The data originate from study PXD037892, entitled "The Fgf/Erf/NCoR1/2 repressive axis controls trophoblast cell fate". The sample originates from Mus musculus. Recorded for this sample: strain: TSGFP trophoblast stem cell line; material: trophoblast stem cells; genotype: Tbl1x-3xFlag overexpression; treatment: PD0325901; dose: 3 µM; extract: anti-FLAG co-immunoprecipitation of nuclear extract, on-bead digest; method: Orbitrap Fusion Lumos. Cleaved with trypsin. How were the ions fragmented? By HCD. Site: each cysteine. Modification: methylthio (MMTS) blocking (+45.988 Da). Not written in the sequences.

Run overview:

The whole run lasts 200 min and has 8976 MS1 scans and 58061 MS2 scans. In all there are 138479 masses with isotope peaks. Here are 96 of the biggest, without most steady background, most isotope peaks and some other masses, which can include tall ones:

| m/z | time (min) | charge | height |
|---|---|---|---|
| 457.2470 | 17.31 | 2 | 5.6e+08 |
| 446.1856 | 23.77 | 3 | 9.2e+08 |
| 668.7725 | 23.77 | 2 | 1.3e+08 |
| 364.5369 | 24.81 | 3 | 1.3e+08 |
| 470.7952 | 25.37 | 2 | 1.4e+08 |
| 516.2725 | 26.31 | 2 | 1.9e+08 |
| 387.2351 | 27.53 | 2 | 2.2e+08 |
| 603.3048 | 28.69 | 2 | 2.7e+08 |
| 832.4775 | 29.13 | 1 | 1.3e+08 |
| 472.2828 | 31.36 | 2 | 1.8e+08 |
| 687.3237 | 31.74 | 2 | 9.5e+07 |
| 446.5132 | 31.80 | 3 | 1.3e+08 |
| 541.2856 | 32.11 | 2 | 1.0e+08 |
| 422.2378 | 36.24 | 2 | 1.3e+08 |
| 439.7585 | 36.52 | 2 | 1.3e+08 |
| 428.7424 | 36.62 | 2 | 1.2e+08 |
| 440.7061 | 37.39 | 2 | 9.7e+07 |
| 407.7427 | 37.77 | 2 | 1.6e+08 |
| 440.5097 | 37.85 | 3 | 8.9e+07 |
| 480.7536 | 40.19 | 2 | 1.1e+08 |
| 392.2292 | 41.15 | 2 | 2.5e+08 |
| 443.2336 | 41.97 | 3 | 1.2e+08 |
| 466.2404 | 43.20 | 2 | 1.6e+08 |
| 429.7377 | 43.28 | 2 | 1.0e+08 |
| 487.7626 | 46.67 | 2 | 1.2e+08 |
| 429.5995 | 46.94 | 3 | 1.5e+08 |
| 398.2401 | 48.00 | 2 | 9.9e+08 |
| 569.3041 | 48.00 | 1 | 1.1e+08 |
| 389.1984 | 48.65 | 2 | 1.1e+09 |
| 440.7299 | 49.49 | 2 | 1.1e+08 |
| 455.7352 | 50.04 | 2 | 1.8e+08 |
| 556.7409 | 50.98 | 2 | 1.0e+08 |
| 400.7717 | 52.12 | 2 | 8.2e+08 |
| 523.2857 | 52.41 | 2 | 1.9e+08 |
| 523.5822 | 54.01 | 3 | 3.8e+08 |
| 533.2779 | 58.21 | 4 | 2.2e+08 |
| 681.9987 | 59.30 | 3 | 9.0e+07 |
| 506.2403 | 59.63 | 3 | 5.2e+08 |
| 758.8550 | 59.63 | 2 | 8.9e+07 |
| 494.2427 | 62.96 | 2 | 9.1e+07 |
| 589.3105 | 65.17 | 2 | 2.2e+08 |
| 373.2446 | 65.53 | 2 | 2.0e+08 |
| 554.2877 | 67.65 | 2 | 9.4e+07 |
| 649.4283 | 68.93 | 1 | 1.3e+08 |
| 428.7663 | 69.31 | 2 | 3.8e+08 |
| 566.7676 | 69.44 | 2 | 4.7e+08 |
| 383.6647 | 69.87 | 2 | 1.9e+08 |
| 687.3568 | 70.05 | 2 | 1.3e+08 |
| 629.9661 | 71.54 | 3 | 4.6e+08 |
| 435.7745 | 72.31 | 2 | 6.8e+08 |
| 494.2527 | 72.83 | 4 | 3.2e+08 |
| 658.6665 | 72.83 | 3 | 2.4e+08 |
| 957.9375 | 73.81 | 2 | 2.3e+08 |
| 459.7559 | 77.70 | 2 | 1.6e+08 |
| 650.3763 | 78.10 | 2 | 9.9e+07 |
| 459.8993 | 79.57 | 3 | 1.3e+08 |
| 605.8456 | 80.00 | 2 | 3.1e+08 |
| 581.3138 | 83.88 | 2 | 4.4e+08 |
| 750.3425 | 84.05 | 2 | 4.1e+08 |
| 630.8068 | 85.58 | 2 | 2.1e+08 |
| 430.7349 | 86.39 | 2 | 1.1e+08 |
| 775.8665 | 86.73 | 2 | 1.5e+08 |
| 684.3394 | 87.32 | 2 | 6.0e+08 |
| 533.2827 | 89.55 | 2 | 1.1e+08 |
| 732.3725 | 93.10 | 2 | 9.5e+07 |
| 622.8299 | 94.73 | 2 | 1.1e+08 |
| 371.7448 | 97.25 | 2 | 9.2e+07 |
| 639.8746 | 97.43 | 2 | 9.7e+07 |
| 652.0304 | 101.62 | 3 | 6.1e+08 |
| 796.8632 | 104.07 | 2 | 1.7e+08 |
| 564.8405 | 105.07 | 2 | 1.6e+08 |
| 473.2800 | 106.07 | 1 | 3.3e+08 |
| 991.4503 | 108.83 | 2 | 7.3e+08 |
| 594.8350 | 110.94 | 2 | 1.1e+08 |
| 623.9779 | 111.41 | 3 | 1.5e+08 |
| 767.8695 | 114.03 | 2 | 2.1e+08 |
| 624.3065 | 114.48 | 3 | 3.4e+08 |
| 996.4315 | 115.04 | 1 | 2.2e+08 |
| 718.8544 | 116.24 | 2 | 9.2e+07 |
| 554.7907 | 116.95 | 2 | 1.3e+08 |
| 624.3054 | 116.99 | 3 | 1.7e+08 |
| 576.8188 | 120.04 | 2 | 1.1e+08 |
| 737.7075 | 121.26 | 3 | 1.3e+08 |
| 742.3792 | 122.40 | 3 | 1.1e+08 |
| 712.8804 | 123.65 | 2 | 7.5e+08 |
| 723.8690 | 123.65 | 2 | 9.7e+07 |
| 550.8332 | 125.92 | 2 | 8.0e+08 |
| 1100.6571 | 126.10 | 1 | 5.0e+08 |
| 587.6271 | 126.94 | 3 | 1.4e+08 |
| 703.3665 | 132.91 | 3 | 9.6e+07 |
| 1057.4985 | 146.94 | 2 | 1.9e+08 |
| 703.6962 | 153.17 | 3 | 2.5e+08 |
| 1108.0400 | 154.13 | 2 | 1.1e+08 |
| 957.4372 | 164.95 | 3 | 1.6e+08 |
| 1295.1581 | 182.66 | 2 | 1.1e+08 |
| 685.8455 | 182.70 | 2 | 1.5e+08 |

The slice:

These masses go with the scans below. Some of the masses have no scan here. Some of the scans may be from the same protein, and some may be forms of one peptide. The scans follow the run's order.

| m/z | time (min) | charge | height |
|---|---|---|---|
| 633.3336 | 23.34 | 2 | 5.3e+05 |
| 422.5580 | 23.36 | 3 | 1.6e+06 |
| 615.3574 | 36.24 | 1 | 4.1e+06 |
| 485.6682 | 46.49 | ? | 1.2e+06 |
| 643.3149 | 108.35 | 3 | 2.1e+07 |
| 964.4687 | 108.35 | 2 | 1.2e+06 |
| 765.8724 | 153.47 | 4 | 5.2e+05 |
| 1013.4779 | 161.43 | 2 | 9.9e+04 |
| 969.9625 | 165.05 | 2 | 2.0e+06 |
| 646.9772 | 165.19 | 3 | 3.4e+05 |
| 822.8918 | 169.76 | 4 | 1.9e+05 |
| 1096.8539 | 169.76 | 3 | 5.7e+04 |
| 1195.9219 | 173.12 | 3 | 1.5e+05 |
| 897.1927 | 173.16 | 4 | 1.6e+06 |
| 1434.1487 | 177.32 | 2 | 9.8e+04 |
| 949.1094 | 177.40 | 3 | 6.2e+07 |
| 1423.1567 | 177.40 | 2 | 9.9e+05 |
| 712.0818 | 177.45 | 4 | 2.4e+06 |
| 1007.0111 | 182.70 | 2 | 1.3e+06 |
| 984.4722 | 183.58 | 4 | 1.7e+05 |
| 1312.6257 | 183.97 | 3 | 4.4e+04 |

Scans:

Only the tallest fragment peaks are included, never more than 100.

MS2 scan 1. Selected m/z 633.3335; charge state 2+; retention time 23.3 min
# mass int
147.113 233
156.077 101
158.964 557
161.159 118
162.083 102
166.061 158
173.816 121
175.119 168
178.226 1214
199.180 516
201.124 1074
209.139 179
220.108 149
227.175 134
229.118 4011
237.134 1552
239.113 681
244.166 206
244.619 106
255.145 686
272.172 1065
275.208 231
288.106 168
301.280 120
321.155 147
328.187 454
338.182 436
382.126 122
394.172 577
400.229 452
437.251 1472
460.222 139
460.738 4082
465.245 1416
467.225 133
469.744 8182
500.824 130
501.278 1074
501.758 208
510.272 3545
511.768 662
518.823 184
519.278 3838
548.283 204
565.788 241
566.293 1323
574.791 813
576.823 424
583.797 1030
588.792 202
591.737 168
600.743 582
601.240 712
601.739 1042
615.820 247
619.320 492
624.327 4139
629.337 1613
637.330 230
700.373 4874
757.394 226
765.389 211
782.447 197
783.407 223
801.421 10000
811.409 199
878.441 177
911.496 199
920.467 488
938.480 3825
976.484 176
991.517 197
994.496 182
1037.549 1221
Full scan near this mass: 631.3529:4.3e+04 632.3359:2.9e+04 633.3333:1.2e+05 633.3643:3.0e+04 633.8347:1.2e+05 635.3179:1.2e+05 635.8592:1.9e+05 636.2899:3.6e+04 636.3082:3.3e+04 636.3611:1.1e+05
Top candidate: VEVHTAQTQPR
Chance of being right: 99%
Source protein: Ig gamma-1 chain C region secreted form (Ighg1, P01868)
Peaks accounted for: y1 at 175.119, a2 at 201.124, int. VH-CO at 209.139, b2 at 229.118, int. VH at 237.134, int. HT at 239.113, y2-NH3 at 255.145, y2 at 272.172, b3 at 328.187, int. VHT at 338.182, y3 at 400.229, a4 at 437.251, y8-H2O(2+) at 460.738, b4 at 465.245, int. EVHT at 467.225, y8(2+) at 469.744, y4 at 501.278, y9-H2O(2+) at 510.272, y9(2+) at 519.278, b5-H2O at 548.283, b5 at 566.293, y10-H2O(2+) at 574.791, y10(2+) at 583.797, b6-H2O at 619.320, precursor-H2O(2+) at 624.327, y5 at 629.337, b6 at 637.330, y6 at 700.373, b7 at 765.389, y7-H2O at 783.407, y7 at 801.421, y8-H2O at 920.467, y8 at 938.480, b9-H2O at 976.484, b9 at 994.496, y9 at 1037.549

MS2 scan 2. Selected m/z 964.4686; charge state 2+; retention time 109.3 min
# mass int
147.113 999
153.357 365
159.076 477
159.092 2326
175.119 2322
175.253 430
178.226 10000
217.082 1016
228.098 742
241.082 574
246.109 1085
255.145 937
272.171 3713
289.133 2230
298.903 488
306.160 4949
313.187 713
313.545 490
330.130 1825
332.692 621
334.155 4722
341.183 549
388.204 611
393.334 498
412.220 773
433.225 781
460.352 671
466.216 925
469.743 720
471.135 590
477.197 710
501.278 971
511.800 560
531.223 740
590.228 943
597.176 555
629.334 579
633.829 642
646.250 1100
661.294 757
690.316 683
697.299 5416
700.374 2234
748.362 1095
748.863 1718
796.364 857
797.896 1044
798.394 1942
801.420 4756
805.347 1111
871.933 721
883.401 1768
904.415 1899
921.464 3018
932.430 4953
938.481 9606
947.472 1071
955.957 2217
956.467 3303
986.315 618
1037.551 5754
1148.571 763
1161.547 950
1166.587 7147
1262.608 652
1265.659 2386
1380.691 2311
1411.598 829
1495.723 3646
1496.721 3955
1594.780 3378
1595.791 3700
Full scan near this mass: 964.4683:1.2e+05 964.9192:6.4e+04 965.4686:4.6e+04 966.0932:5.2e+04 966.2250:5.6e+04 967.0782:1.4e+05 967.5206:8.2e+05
Against scan 1, this peptide measures about 662.27 Da heavier. Shared peaks include that scan's y2, y4, y5, y6, y7, y8, y8(2+) and y9.
Top candidate: WFVDDVEVHTAQTQPR
Chance of being right: 99%
Source protein: Ig gamma-1 chain C region secreted form (Ighg1, P01868)
Peaks accounted for: imm W at 159.092, y1 at 175.119, y2-NH3 at 255.145, y2 at 272.171, a2 at 306.160, int. VDD at 330.130, b2 at 334.155, b3 at 433.225, y8(2+) at 469.743, int. FVDD at 477.197, y4 at 501.278, y5 at 629.334, y6 at 700.374, y13(2+) at 748.362, y13(2+) 13C at 748.863, y14(2+) at 797.896, y14(2+) 13C at 798.394, y7 at 801.420, y8-NH3 at 921.464, y8 at 938.481, precursor-NH3(2+) at 955.957, precursor-NH3(2+) 13C at 956.467, y9 at 1037.551, y10-H2O at 1148.571, y10 at 1166.587, y11 at 1265.659, y12 at 1380.691, y13 at 1495.723, y13 13C at 1496.721, y14 at 1594.780, y14 13C at 1595.791

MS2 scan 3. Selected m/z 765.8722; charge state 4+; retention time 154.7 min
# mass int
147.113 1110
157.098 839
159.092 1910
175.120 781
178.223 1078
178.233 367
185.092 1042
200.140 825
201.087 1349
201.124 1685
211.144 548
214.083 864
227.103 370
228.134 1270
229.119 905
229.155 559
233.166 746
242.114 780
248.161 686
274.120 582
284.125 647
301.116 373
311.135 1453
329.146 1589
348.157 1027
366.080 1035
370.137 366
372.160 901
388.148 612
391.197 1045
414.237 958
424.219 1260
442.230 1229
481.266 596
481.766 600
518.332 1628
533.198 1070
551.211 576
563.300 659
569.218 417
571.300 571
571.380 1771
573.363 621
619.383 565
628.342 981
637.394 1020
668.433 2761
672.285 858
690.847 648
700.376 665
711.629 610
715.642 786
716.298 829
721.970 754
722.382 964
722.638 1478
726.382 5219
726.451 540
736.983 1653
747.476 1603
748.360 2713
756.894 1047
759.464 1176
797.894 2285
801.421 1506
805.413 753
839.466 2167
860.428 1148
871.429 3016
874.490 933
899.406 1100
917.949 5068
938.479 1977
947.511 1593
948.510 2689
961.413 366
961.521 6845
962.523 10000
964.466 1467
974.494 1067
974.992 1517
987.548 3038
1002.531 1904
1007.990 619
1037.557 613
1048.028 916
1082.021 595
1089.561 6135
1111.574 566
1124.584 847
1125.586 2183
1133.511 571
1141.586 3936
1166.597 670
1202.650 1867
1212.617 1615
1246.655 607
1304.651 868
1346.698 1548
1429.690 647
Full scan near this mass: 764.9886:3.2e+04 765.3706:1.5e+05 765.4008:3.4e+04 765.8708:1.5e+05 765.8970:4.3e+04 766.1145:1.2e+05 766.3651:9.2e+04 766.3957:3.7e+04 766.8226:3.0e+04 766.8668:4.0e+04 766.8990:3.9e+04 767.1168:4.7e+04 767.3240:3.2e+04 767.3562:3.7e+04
Compared with scan 2, the neutral mass is about 1132.54 Da heavier. Shared peaks include scan 2's y1, y6, y7, y8, y9, y10, y13(2+) and y14(2+).
Top candidate: SKDDPEVQFSWFVDDVEVHTAQTQPR
Chance of being right: 90%
Source protein: Ig gamma-1 chain C region secreted form (Ighg1, P01868)
Peaks accounted for: imm W at 159.092, y1 at 175.120, b6 at 672.285, y12(2+) at 690.847, y6 at 700.376, y13(2+) at 748.360, y14(2+) at 797.894, y7 at 801.421, y15(2+) at 871.429, b8 at 899.406, y8 at 938.479, y16(2+) at 964.466, y17(2+) at 1007.990, y9 at 1037.557, b10 at 1133.511, y10 at 1166.597

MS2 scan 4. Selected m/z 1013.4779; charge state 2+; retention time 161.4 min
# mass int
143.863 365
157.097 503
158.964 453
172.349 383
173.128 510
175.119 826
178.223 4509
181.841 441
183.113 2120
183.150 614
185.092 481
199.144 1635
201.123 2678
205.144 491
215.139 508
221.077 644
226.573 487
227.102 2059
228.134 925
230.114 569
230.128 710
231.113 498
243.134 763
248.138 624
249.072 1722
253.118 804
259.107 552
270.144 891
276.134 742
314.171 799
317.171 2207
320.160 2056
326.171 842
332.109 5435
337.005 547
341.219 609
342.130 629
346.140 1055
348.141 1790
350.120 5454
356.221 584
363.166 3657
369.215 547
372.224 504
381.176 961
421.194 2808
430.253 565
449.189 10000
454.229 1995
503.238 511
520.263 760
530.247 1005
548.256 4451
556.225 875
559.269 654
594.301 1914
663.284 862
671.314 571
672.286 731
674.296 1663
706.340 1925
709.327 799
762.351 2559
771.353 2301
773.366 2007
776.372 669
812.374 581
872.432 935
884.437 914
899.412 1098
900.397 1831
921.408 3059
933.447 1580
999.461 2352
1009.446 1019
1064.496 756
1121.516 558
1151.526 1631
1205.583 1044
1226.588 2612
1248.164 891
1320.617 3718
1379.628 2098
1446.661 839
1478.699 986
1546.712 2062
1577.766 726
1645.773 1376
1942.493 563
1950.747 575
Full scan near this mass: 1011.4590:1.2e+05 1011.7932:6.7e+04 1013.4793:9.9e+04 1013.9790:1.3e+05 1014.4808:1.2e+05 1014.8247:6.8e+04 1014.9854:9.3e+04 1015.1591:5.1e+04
Top candidate: VTCVVVDISKDDPEVQFS
Chance of being right: 99%
Source protein: Ig gamma-1 chain C region secreted form (Ighg1, P01868)
Peaks accounted for: a2 at 173.128, b2-H2O at 183.113, int. VV at 199.144, b2 at 201.123, int. CV-CO at 221.077, int. PE at 227.102, int. VQ at 228.134, int. QF-CO at 248.138, int. CV at 249.072, y2 at 253.118, int. QF at 276.134, int. VVD at 314.171, int. PEV at 326.171, b3-H2O at 332.109, int. DPE at 342.130, int. CVV at 348.141, b3 at 350.120, y3-H2O at 363.166, y3 at 381.176, a4 at 421.194, b4 at 449.189, int. PEVQ at 454.229, a5 at 520.263, b5-H2O at 530.247, b5 at 548.256, y6 at 706.340, b7 at 762.351, y9 at 1064.496, y10 at 1151.526, b11 at 1205.583, b12 at 1320.617, y12 at 1379.628, y13 at 1478.699, b14 at 1546.712, y14 at 1577.766, b15 at 1645.773

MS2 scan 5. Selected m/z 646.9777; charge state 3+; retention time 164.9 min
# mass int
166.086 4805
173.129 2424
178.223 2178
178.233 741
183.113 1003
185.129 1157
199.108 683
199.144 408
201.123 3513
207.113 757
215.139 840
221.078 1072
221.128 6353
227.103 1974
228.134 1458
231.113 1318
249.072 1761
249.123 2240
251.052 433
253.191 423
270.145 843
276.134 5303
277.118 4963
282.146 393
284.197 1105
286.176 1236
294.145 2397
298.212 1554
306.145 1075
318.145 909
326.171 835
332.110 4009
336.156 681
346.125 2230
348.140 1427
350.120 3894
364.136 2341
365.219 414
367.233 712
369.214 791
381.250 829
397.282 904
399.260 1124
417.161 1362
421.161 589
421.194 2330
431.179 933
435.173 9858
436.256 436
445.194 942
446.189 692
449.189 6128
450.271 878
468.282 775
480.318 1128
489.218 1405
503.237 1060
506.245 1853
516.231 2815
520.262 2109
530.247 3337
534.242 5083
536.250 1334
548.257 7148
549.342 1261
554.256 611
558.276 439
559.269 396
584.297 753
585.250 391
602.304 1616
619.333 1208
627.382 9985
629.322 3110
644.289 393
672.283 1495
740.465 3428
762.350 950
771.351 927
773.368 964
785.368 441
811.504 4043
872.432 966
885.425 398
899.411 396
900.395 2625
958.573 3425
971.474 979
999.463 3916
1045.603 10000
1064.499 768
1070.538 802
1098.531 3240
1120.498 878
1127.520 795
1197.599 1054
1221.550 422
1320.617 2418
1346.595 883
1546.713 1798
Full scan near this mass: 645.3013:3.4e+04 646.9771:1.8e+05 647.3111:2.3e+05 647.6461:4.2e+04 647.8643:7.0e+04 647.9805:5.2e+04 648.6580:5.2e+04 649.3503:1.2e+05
Relative to scan 4, the neutral mass is about 87.03 Da lighter. Recurring here: that scan's b2, b3, b4, b5, b7, b12 and b14. Moved by the same mass: that scan's y2 to 166.086 (y1 here), y3 to 294.145 (y2 here), y10 to 1064.499 (y9 here).
Top candidate: VTCVVVDISKDDPEVQF
Chance of being right: 99%
Source protein: Ig gamma-1 chain C region secreted form (Ighg1, P01868)
Peaks accounted for: y1 at 166.086, a2 at 173.129, b2-H2O at 183.113, b2 at 201.123, y2-H2O at 276.134, y2-NH3 at 277.118, y2 at 294.145, int. VVV at 298.212, int. PEV at 326.171, b3-H2O at 332.110, int. CVV at 348.140, b3 at 350.120, a4 at 421.194, b4-H2O at 431.179, int. SKDD at 446.189, b4 at 449.189, a5 at 520.262, b5-H2O at 530.247, b5 at 548.257, b7 at 762.350, y9 at 1064.499, b12 at 1320.617, b14 at 1546.713

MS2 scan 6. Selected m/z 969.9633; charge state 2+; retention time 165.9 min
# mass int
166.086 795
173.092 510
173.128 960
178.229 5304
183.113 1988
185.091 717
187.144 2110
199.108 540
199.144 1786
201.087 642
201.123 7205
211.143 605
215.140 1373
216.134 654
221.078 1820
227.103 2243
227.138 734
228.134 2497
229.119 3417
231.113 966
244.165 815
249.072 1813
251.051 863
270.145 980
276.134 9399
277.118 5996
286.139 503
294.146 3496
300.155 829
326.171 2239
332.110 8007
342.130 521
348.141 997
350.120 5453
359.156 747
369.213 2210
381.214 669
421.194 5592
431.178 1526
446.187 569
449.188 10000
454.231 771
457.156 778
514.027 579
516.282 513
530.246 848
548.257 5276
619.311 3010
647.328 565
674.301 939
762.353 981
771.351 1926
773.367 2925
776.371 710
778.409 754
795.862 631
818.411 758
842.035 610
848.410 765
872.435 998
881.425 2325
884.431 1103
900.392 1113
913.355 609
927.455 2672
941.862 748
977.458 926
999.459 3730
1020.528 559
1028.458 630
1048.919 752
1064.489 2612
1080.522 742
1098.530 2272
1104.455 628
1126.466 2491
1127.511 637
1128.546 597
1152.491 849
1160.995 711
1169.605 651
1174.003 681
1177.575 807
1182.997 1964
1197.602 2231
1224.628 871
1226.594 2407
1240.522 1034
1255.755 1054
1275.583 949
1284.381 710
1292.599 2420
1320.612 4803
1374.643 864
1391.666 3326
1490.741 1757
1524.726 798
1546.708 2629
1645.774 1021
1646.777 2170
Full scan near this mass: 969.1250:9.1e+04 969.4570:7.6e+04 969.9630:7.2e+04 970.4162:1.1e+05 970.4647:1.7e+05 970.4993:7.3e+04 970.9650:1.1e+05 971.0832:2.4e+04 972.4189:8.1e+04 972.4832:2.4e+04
The same neutral mass as scan 5, in a different charge state. The peaks in common include scan 5's b4, b5, b7, b12, b14, y1, y2 and y9.
Top candidate: VTCVVVDISKDDPEVQF
Chance of being right: 99%
Source protein: Ig gamma-1 chain C region secreted form (Ighg1, P01868)
Peaks accounted for: y1 at 166.086, a2 at 173.128, b2-H2O at 183.113, int. PE-CO at 199.108, int. VV at 199.144, b2 at 201.123, int. SK at 216.134, int. CV-CO at 221.078, int. PE at 227.103, int. VQ at 228.134, int. DI at 229.119, int. CV at 249.072, int. TC at 251.051, y2-H2O at 276.134, y2-NH3 at 277.118, y2 at 294.146, int. PEV at 326.171, b3-H2O at 332.110, int. DPE at 342.130, int. CVV at 348.141, b3 at 350.120, int. KDD at 359.156, a4 at 421.194, b4-H2O at 431.178, int. SKDD at 446.187, b4 at 449.188, int. PEVQ at 454.231, int. DDPE at 457.156, b5-H2O at 530.246, b5 at 548.257, y5 at 619.311, b6 at 647.328, b7 at 762.353, y8 at 977.458, y9 at 1064.489, y10 at 1177.575, y11-NH3 at 1275.583, y11 at 1292.599, b12 at 1320.612, y12-NH3 at 1374.643, y12 at 1391.666, y13 at 1490.741, b14 at 1546.708, b15 at 1645.774

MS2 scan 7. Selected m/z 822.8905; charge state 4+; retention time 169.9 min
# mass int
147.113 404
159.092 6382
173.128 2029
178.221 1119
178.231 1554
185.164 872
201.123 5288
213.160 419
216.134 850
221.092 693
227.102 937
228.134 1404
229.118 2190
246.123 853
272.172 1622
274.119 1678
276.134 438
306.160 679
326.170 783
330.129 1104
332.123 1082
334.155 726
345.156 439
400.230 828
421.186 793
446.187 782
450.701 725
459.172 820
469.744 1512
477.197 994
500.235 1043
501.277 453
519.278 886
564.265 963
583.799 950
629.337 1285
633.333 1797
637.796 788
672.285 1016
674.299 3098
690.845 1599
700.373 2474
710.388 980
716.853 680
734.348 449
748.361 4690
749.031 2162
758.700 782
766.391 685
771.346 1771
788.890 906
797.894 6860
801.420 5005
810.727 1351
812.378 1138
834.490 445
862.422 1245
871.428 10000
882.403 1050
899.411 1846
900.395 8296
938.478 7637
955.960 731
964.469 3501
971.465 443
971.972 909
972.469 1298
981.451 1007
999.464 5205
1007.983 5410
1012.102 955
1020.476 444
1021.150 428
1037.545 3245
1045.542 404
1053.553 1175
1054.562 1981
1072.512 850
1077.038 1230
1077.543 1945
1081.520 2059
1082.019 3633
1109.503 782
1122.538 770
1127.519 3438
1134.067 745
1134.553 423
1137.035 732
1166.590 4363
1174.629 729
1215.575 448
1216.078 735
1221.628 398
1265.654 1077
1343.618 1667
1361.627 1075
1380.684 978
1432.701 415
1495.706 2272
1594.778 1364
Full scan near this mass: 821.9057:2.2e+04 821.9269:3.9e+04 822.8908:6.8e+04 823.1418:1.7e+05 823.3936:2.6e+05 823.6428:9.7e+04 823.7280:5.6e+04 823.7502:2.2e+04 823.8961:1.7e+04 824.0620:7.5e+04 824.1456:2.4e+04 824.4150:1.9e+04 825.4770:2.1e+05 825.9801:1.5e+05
Compared with scan 3, the neutral mass is about 228.07 Da heavier. The peaks in common include scan 3's y9, y10, y12(2+), y13(2+), y14(2+), y15(2+), y16(2+) and y17(2+).
Top candidate: DISKDDPEVQFSWFVDDVEVHTAQTQPR
Chance of being right: 99%
Source protein: Ig gamma-1 chain C region secreted form (Ighg1, P01868)
Peaks accounted for: imm W at 159.092, a2 at 201.123, int. SK at 216.134, int. PE at 227.102, int. VQ at 228.134, b2 at 229.118, int. SW-CO at 246.123, y2 at 272.172, int. SW at 274.119, int. QF at 276.134, int. WF-CO at 306.160, int. PEV at 326.170, int. VDD at 330.129, int. WF at 334.155, y3 at 400.230, int. FSW at 421.186, int. SKDD at 446.187, b8(2+) at 450.701, int. DDVE at 459.172, y8(2+) at 469.744, int. FVDD at 477.197, b9(2+) at 500.235, y4 at 501.277, y9(2+) at 519.278, b10(2+) at 564.265, y10(2+) at 583.799, y5 at 629.337, y11(2+) at 633.333, b11(2+) at 637.796, b6 at 674.299, y12(2+) at 690.845, y6 at 700.373, y13(2+) at 748.361, b7 at 771.346, y14-H2O(2+) at 788.890, y14(2+) at 797.894, y7 at 801.420, y15-H2O(2+) at 862.422, y15(2+) at 871.428, b8 at 900.395, y8 at 938.478, y16-NH3(2+) at 955.960, y16(2+) at 964.469, a9 at 971.465, b9-H2O at 981.451, b9 at 999.464, y17(2+) at 1007.983, y9 at 1037.545, y18-H2O(2+) at 1072.512, y18(2+) at 1081.520, y18(2+) 13C at 1082.019, b10-H2O at 1109.503, b10 at 1127.519, y19-NH3(2+) at 1137.035, y10 at 1166.590, y11 at 1265.654, b12-H2O at 1343.618, b12 at 1361.627, y12 at 1380.684, y13 at 1495.706, y14 at 1594.778

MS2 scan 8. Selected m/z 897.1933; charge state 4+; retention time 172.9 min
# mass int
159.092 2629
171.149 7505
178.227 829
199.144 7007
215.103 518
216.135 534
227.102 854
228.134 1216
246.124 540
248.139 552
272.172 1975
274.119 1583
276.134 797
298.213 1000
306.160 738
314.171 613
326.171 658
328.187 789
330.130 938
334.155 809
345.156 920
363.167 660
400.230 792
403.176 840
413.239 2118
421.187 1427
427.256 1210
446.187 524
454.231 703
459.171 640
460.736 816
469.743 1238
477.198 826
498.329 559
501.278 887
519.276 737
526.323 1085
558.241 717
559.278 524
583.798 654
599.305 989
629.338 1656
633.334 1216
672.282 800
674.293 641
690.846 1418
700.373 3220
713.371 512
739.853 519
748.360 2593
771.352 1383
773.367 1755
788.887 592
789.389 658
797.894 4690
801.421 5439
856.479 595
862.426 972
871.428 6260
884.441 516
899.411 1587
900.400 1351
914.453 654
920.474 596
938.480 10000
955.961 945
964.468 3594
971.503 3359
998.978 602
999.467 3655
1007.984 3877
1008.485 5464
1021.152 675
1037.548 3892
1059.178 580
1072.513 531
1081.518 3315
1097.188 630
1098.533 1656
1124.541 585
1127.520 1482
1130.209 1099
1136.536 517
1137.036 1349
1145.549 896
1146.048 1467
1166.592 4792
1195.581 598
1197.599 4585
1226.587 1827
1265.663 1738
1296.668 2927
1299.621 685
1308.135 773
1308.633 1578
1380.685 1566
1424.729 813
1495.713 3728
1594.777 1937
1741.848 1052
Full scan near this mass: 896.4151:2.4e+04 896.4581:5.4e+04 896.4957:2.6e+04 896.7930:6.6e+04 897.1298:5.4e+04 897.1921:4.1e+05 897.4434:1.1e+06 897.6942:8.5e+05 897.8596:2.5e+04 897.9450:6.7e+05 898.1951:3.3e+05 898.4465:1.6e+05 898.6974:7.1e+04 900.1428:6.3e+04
Compared with scan 7, the neutral mass is about 297.21 Da heavier. The peaks in common include that scan's y13, y13(2+), y14, y14(2+), y15(2+), y16(2+), y17(2+) and y18(2+). Moved by the same mass, divided by the ion's charge: scan 7's b2 to 526.323 (b5 here), b6 to 971.503 (b9 here), b8 to 1197.599 (b11 here), b8(2+) to 599.305 (b11(2+) here), b9 to 1296.668 (b12 here).
Top candidate: VVVDISKDDPEVQFSWFVDDVEVHTAQTQPR
Chance of being right: 99%
Source protein: Ig gamma-1 chain C region secreted form (Ighg1, P01868)
Peaks accounted for: imm W at 159.092, a2 at 171.149, b2 at 199.144, int. VD at 215.103, int. SK at 216.135, int. PE at 227.102, int. VQ at 228.134, int. SW-CO at 246.124, int. QF-CO at 248.139, y2 at 272.172, int. SW at 274.119, int. QF at 276.134, b3 at 298.213, int. WF-CO at 306.160, int. VVD at 314.171, int. PEV at 326.171, int. VDI at 328.187, int. VDD at 330.130, int. WF at 334.155, int. QFS-H2O at 345.156, int. QFS at 363.167, y3 at 400.230, int. FSW-H2O at 403.176, b4 at 413.239, int. FSW at 421.187, int. VVDI at 427.256, int. SKDD at 446.187, int. PEVQ at 454.231, int. DDVE at 459.171, y8-H2O(2+) at 460.736, y8(2+) at 469.743, int. FVDD at 477.198, a5 at 498.329, y4 at 501.278, y9(2+) at 519.276, b5 at 526.323, y10(2+) at 583.798, b11(2+) at 599.305, y5 at 629.338, y11(2+) at 633.334, y12(2+) at 690.846, y6 at 700.373, y13-NH3(2+) at 739.853, y13(2+) at 748.360, y14-H2O(2+) at 788.887, y14-H2O(2+) 13C at 789.389, y14(2+) at 797.894, y7 at 801.421, b8 at 856.479, y15-H2O(2+) at 862.426, y15(2+) at 871.428, y8-H2O at 920.474, y8 at 938.480, y16-NH3(2+) at 955.961, y16(2+) at 964.468, b9 at 971.503, y17-H2O(2+) at 998.978, y17-NH3(2+) at 999.467, y17(2+) at 1007.984, y17(2+) 13C at 1008.485, y9 at 1037.548, y18-H2O(2+) at 1072.513, y18(2+) at 1081.518, y19-H2O(2+) at 1136.536, y19-NH3(2+) at 1137.036, y19(2+) at 1145.549, y19(2+) 13C at 1146.048, y10 at 1166.592, b11 at 1197.599, y11 at 1265.663, b12 at 1296.668, y22-NH3(2+) at 1299.621, y22(2+) at 1308.135, y22(2+) 13C at 1308.633, y12 at 1380.685, b13 at 1424.729, y13 at 1495.713, y14 at 1594.777, y15 at 1741.848

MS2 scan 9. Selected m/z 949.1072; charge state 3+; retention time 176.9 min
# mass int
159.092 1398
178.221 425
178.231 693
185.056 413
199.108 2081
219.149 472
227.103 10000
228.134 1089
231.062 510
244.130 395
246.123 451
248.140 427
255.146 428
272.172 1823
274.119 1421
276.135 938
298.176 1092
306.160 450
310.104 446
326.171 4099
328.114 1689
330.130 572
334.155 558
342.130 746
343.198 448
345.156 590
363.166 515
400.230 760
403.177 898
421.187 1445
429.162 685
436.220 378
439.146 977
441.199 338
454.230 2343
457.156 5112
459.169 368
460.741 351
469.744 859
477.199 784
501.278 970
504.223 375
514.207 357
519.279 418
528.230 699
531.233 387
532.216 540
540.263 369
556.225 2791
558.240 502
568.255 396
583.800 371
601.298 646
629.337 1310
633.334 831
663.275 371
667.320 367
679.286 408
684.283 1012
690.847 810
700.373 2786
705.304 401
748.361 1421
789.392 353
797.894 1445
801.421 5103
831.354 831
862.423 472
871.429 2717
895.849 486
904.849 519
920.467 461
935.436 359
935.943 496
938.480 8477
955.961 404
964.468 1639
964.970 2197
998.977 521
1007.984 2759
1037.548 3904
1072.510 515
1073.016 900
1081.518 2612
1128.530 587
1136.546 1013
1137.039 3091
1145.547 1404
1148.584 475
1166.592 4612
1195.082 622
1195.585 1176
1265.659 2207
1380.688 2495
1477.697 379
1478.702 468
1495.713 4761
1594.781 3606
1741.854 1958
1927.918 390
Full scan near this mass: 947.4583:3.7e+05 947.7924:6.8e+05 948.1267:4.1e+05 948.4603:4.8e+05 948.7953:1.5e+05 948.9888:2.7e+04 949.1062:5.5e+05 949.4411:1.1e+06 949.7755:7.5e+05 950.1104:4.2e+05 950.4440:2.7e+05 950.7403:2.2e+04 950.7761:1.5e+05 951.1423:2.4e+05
Against scan 3, this peptide measures about 215.16 Da lighter. Recurring here: scan 3's y9, y10, y12(2+), y13(2+), y14(2+), y15(2+), y16(2+) and y17(2+).
Top candidate: DDPEVQFSWFVDDVEVHTAQTQPR
Chance of being right: 99%
Source protein: Ig gamma-1 chain C region secreted form (Ighg1, P01868)
Peaks accounted for: imm W at 159.092, int. PE-CO at 199.108, int. PE at 227.103, int. VQ at 228.134, b2 at 231.062, int. SW-CO at 246.123, int. QF-CO at 248.140, y2-NH3 at 255.146, y2 at 272.172, int. SW at 274.119, int. QF at 276.135, int. WF-CO at 306.160, b3-H2O at 310.104, int. PEV at 326.171, b3 at 328.114, int. VDD at 330.130, int. WF at 334.155, int. DPE at 342.130, int. QFS-H2O at 345.156, int. QFS at 363.166, y3 at 400.230, int. FSW-H2O at 403.177, int. FSW at 421.187, a4 at 429.162, b4-H2O at 439.146, int. DPEV at 441.199, int. PEVQ at 454.230, b4 at 457.156, int. DDVE at 459.169, y8-H2O(2+) at 460.741, y8(2+) at 469.744, int. FVDD at 477.199, y4 at 501.278, y9(2+) at 519.279, a5 at 528.230, b5 at 556.225, int. FSWF at 568.255, y10(2+) at 583.800, int. PEVQF at 601.298, y5 at 629.337, y11(2+) at 633.334, b6 at 684.283, y12(2+) at 690.847, y6 at 700.373, y13(2+) at 748.361, y14(2+) at 797.894, y7 at 801.421, b7 at 831.354, y15-H2O(2+) at 862.423, y15(2+) at 871.429, y8-H2O at 920.467, y8 at 938.480, y16-NH3(2+) at 955.961, y16(2+) at 964.468, y16(2+) 13C at 964.970, y17-H2O(2+) at 998.977, y17(2+) at 1007.984, y9 at 1037.548, y18-H2O(2+) at 1072.510, y18-H2O(2+) 13C at 1073.016, y18(2+) at 1081.518, y19-H2O(2+) at 1136.546, y19-NH3(2+) at 1137.039, y19(2+) at 1145.547, y10-H2O at 1148.584, y10 at 1166.592, y20(2+) at 1195.082, y20(2+) 13C at 1195.585, y11 at 1265.659, y12 at 1380.688, y13-H2O at 1477.697, y13-H2O 13C at 1478.702, y13 at 1495.713, y14 at 1594.781, y15 at 1741.854, y16 at 1927.918

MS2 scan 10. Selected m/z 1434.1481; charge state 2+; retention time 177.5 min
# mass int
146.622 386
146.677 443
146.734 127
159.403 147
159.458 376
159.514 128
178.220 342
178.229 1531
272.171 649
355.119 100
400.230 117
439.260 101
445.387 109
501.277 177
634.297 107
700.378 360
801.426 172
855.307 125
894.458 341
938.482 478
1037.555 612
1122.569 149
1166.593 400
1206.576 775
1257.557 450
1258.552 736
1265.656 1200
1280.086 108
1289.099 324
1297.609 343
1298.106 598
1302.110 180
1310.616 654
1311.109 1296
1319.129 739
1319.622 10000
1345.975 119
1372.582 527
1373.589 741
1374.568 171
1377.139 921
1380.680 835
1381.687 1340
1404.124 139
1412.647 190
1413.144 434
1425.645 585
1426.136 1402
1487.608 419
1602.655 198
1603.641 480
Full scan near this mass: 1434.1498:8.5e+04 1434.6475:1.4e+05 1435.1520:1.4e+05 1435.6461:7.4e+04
Top candidate: DDPEVQFSWFVDDVEVHTAQTQPR with a sodium ion in place of a proton (+21.982 Da); the site is not settled
Chance of being right: 40%
Source protein: Ig gamma-1 chain C region secreted form (Ighg1, P01868), if the peptide is right
Peaks accounted for: y2 at 272.171, y3 at 400.230, y4 at 501.277, y6 at 700.378, y7 at 801.426, y8 at 938.482, y9 at 1037.555, y10 at 1166.593, y11 at 1265.656, b11 at 1372.582, b11 13C at 1373.589, y12 at 1380.680, y12 13C at 1381.687, precursor-NH3(2+) at 1425.645, precursor-NH3(2+) 13C at 1426.136, b12 at 1487.608, b13 at 1602.655

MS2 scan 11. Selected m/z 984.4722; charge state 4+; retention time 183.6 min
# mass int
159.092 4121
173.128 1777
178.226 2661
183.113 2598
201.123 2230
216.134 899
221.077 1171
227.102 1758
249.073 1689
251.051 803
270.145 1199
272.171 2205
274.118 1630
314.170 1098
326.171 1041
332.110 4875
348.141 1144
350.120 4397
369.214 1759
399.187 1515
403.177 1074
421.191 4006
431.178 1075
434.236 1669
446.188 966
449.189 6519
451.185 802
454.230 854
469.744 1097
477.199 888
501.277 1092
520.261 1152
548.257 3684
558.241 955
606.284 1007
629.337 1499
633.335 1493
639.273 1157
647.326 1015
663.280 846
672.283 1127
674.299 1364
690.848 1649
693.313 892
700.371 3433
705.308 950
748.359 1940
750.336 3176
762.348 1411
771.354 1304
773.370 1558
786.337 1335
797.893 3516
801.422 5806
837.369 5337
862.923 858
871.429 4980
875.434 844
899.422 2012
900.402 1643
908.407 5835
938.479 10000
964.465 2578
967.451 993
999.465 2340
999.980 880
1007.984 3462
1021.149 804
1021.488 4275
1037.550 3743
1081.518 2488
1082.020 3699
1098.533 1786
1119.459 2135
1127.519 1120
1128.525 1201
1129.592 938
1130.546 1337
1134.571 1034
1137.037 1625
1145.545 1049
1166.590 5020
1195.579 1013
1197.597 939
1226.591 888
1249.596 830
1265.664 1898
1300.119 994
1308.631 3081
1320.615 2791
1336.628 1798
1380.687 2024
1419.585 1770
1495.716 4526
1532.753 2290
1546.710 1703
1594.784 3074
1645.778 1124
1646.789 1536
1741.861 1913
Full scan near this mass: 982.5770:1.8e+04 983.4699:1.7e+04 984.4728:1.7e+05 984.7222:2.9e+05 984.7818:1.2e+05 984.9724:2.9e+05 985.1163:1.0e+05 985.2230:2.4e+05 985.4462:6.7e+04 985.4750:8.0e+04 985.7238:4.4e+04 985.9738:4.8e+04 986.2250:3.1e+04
Relative to scan 8, this peptide measures about 349.12 Da heavier. Shared peaks include that scan's y14, y14(2+), y15, y15(2+), y16(2+), y17(2+), y18(2+) and y19(2+). Shifted by that mass: scan 8's b2 to 548.257 (b5 here), b3 to 647.326 (b6 here), b4 to 762.348 (b7 here), b5 to 875.434 (b8 here), b9 to 1320.615 (b12 here).
Top candidate: VTCVVVDISKDDPEVQFSWFVDDVEVHTAQTQPR
Chance of being right: 99%
Source protein: Ig gamma-1 chain C region secreted form (Ighg1, P01868)
Peaks accounted for: imm W at 159.092, a2 at 173.128, b2-H2O at 183.113, b2 at 201.123, int. SK at 216.134, int. CV-CO at 221.077, int. PE at 227.102, int. CV at 249.073, int. TC at 251.051, y2 at 272.171, int. SW at 274.118, int. VVD at 314.170, int. PEV at 326.171, b3-H2O at 332.110, int. CVV at 348.141, b3 at 350.120, a4 at 421.191, b4-H2O at 431.178, int. SKDD at 446.188, b4 at 449.189, int. PEVQ at 454.230, y8(2+) at 469.744, int. FVDD at 477.199, y4 at 501.277, a5 at 520.261, b5 at 548.257, y5 at 629.337, y11(2+) at 633.335, b6 at 647.326, y12(2+) at 690.848, y6 at 700.371, y13(2+) at 748.359, b7 at 762.348, y14(2+) at 797.893, y7 at 801.422, y15-NH3(2+) at 862.923, y15(2+) at 871.429, b8 at 875.434, y8 at 938.479, y16(2+) at 964.465, y17-NH3(2+) at 999.465, y17(2+) at 1007.984, y9 at 1037.550, y18(2+) at 1081.518, y18(2+) 13C at 1082.020, y19-NH3(2+) at 1137.037, y19(2+) at 1145.545, y10 at 1166.590, y11 at 1265.664, b12 at 1320.615, y12 at 1380.687, y13 at 1495.716, b14 at 1546.710, y14 at 1594.784, b15 at 1645.778, b15 13C at 1646.789, y15 at 1741.861

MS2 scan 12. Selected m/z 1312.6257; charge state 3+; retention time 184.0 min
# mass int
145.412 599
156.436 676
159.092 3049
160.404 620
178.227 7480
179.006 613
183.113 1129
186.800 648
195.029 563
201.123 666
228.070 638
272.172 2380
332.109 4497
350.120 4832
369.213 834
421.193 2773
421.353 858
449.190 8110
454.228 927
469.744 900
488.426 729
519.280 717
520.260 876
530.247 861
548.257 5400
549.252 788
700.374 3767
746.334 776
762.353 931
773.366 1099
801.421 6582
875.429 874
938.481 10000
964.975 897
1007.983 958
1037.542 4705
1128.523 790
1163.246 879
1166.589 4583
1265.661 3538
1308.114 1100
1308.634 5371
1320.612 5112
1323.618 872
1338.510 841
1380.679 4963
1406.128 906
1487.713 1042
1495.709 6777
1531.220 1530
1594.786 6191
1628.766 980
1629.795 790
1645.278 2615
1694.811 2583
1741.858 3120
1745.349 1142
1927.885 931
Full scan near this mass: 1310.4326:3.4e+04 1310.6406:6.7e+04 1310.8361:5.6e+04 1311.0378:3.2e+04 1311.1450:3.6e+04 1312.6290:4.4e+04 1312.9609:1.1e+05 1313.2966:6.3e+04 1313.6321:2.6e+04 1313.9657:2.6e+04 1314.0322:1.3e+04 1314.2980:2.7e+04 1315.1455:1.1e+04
Relative to scan 11, the neutral mass is about 1.00 Da heavier. Recurring here: scan 11's y9, y10, y11, y12, y13, y14, y15 and y17(2+).
Top candidate: VTCVVVDISKDDPEVQ(deam)FSWFVDDVEVHTAQTQPR
Chance of being right: 90%
Source protein: Ig gamma-1 chain C region secreted form (Ighg1, P01868)
Peaks accounted for: imm W at 159.092, b2-H2O at 183.113, b2 at 201.123, y2 at 272.172, b3-H2O at 332.109, b3 at 350.120, a4 at 421.193, b4 at 449.190, y8(2+) at 469.744, y9(2+) at 519.280, a5 at 520.260, b5-H2O at 530.247, b5 at 548.257, y6 at 700.374, b7 at 762.353, y7 at 801.421, b8 at 875.429, y8 at 938.481, y17(2+) at 1007.983, y9 at 1037.542, y10 at 1166.589, y11 at 1265.661, y22(2+) at 1308.634, b12 at 1320.612, y12 at 1380.679, y25(2+) at 1487.713, y13 at 1495.709, y26(2+) at 1531.220, y14 at 1594.786, b15-NH3 at 1628.766, y28(2+) at 1645.278, y29(2+) at 1694.811, y15 at 1741.858

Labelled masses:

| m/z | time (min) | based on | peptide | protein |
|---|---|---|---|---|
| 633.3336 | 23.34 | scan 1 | VEVHTAQTQPR | Ighg1 |
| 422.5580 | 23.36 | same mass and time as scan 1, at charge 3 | VEVHTAQTQPR | Ighg1 |
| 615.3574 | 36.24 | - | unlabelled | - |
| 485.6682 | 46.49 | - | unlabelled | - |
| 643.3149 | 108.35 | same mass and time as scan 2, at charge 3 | WFVDDVEVHTAQTQPR | Ighg1 |
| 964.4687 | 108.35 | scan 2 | WFVDDVEVHTAQTQPR | Ighg1 |
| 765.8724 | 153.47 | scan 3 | SKDDPEVQFSWFVDDVEVHTAQTQPR | Ighg1 |
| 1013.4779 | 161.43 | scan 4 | VTCVVVDISKDDPEVQFS | Ighg1 |
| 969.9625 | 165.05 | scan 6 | VTCVVVDISKDDPEVQF | Ighg1 |
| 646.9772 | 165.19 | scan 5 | VTCVVVDISKDDPEVQF | Ighg1 |
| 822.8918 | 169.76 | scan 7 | DISKDDPEVQFSWFVDDVEVHTAQTQPR | Ighg1 |
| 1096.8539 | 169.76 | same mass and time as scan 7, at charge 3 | DISKDDPEVQFSWFVDDVEVHTAQTQPR | Ighg1 |
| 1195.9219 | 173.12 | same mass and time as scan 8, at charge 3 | VVVDISKDDPEVQFSWFVDDVEVHTAQTQPR | Ighg1 |
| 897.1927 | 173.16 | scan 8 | VVVDISKDDPEVQFSWFVDDVEVHTAQTQPR | Ighg1 |
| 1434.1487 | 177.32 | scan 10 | DDPEVQFSWFVDDVEVHTAQTQPR, carrying a sodium ion in place of a proton (+21.982 Da) at an undetermined site (only a guess) | Ighg1, if the peptide is right |
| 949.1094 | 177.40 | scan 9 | DDPEVQFSWFVDDVEVHTAQTQPR | Ighg1 |
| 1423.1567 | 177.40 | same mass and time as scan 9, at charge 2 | DDPEVQFSWFVDDVEVHTAQTQPR | Ighg1 |
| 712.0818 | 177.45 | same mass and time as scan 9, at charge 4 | DDPEVQFSWFVDDVEVHTAQTQPR | Ighg1 |
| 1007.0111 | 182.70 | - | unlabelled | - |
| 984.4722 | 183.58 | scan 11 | VTCVVVDISKDDPEVQFSWFVDDVEVHTAQTQPR | Ighg1 |
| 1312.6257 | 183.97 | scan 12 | VTCVVVDISKDDPEVQ(deam)FSWFVDDVEVHTAQTQPR | Ighg1 |

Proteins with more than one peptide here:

- Scans 1, 2, 3, 4, 5, 6, 7, 8, 9, 11 and 12: 9 peptides of Ig gamma-1 chain C region secreted form (Ighg1, P01868). These scans cover residues 136-169 of its 324 residues. Scan 10 may belong here too.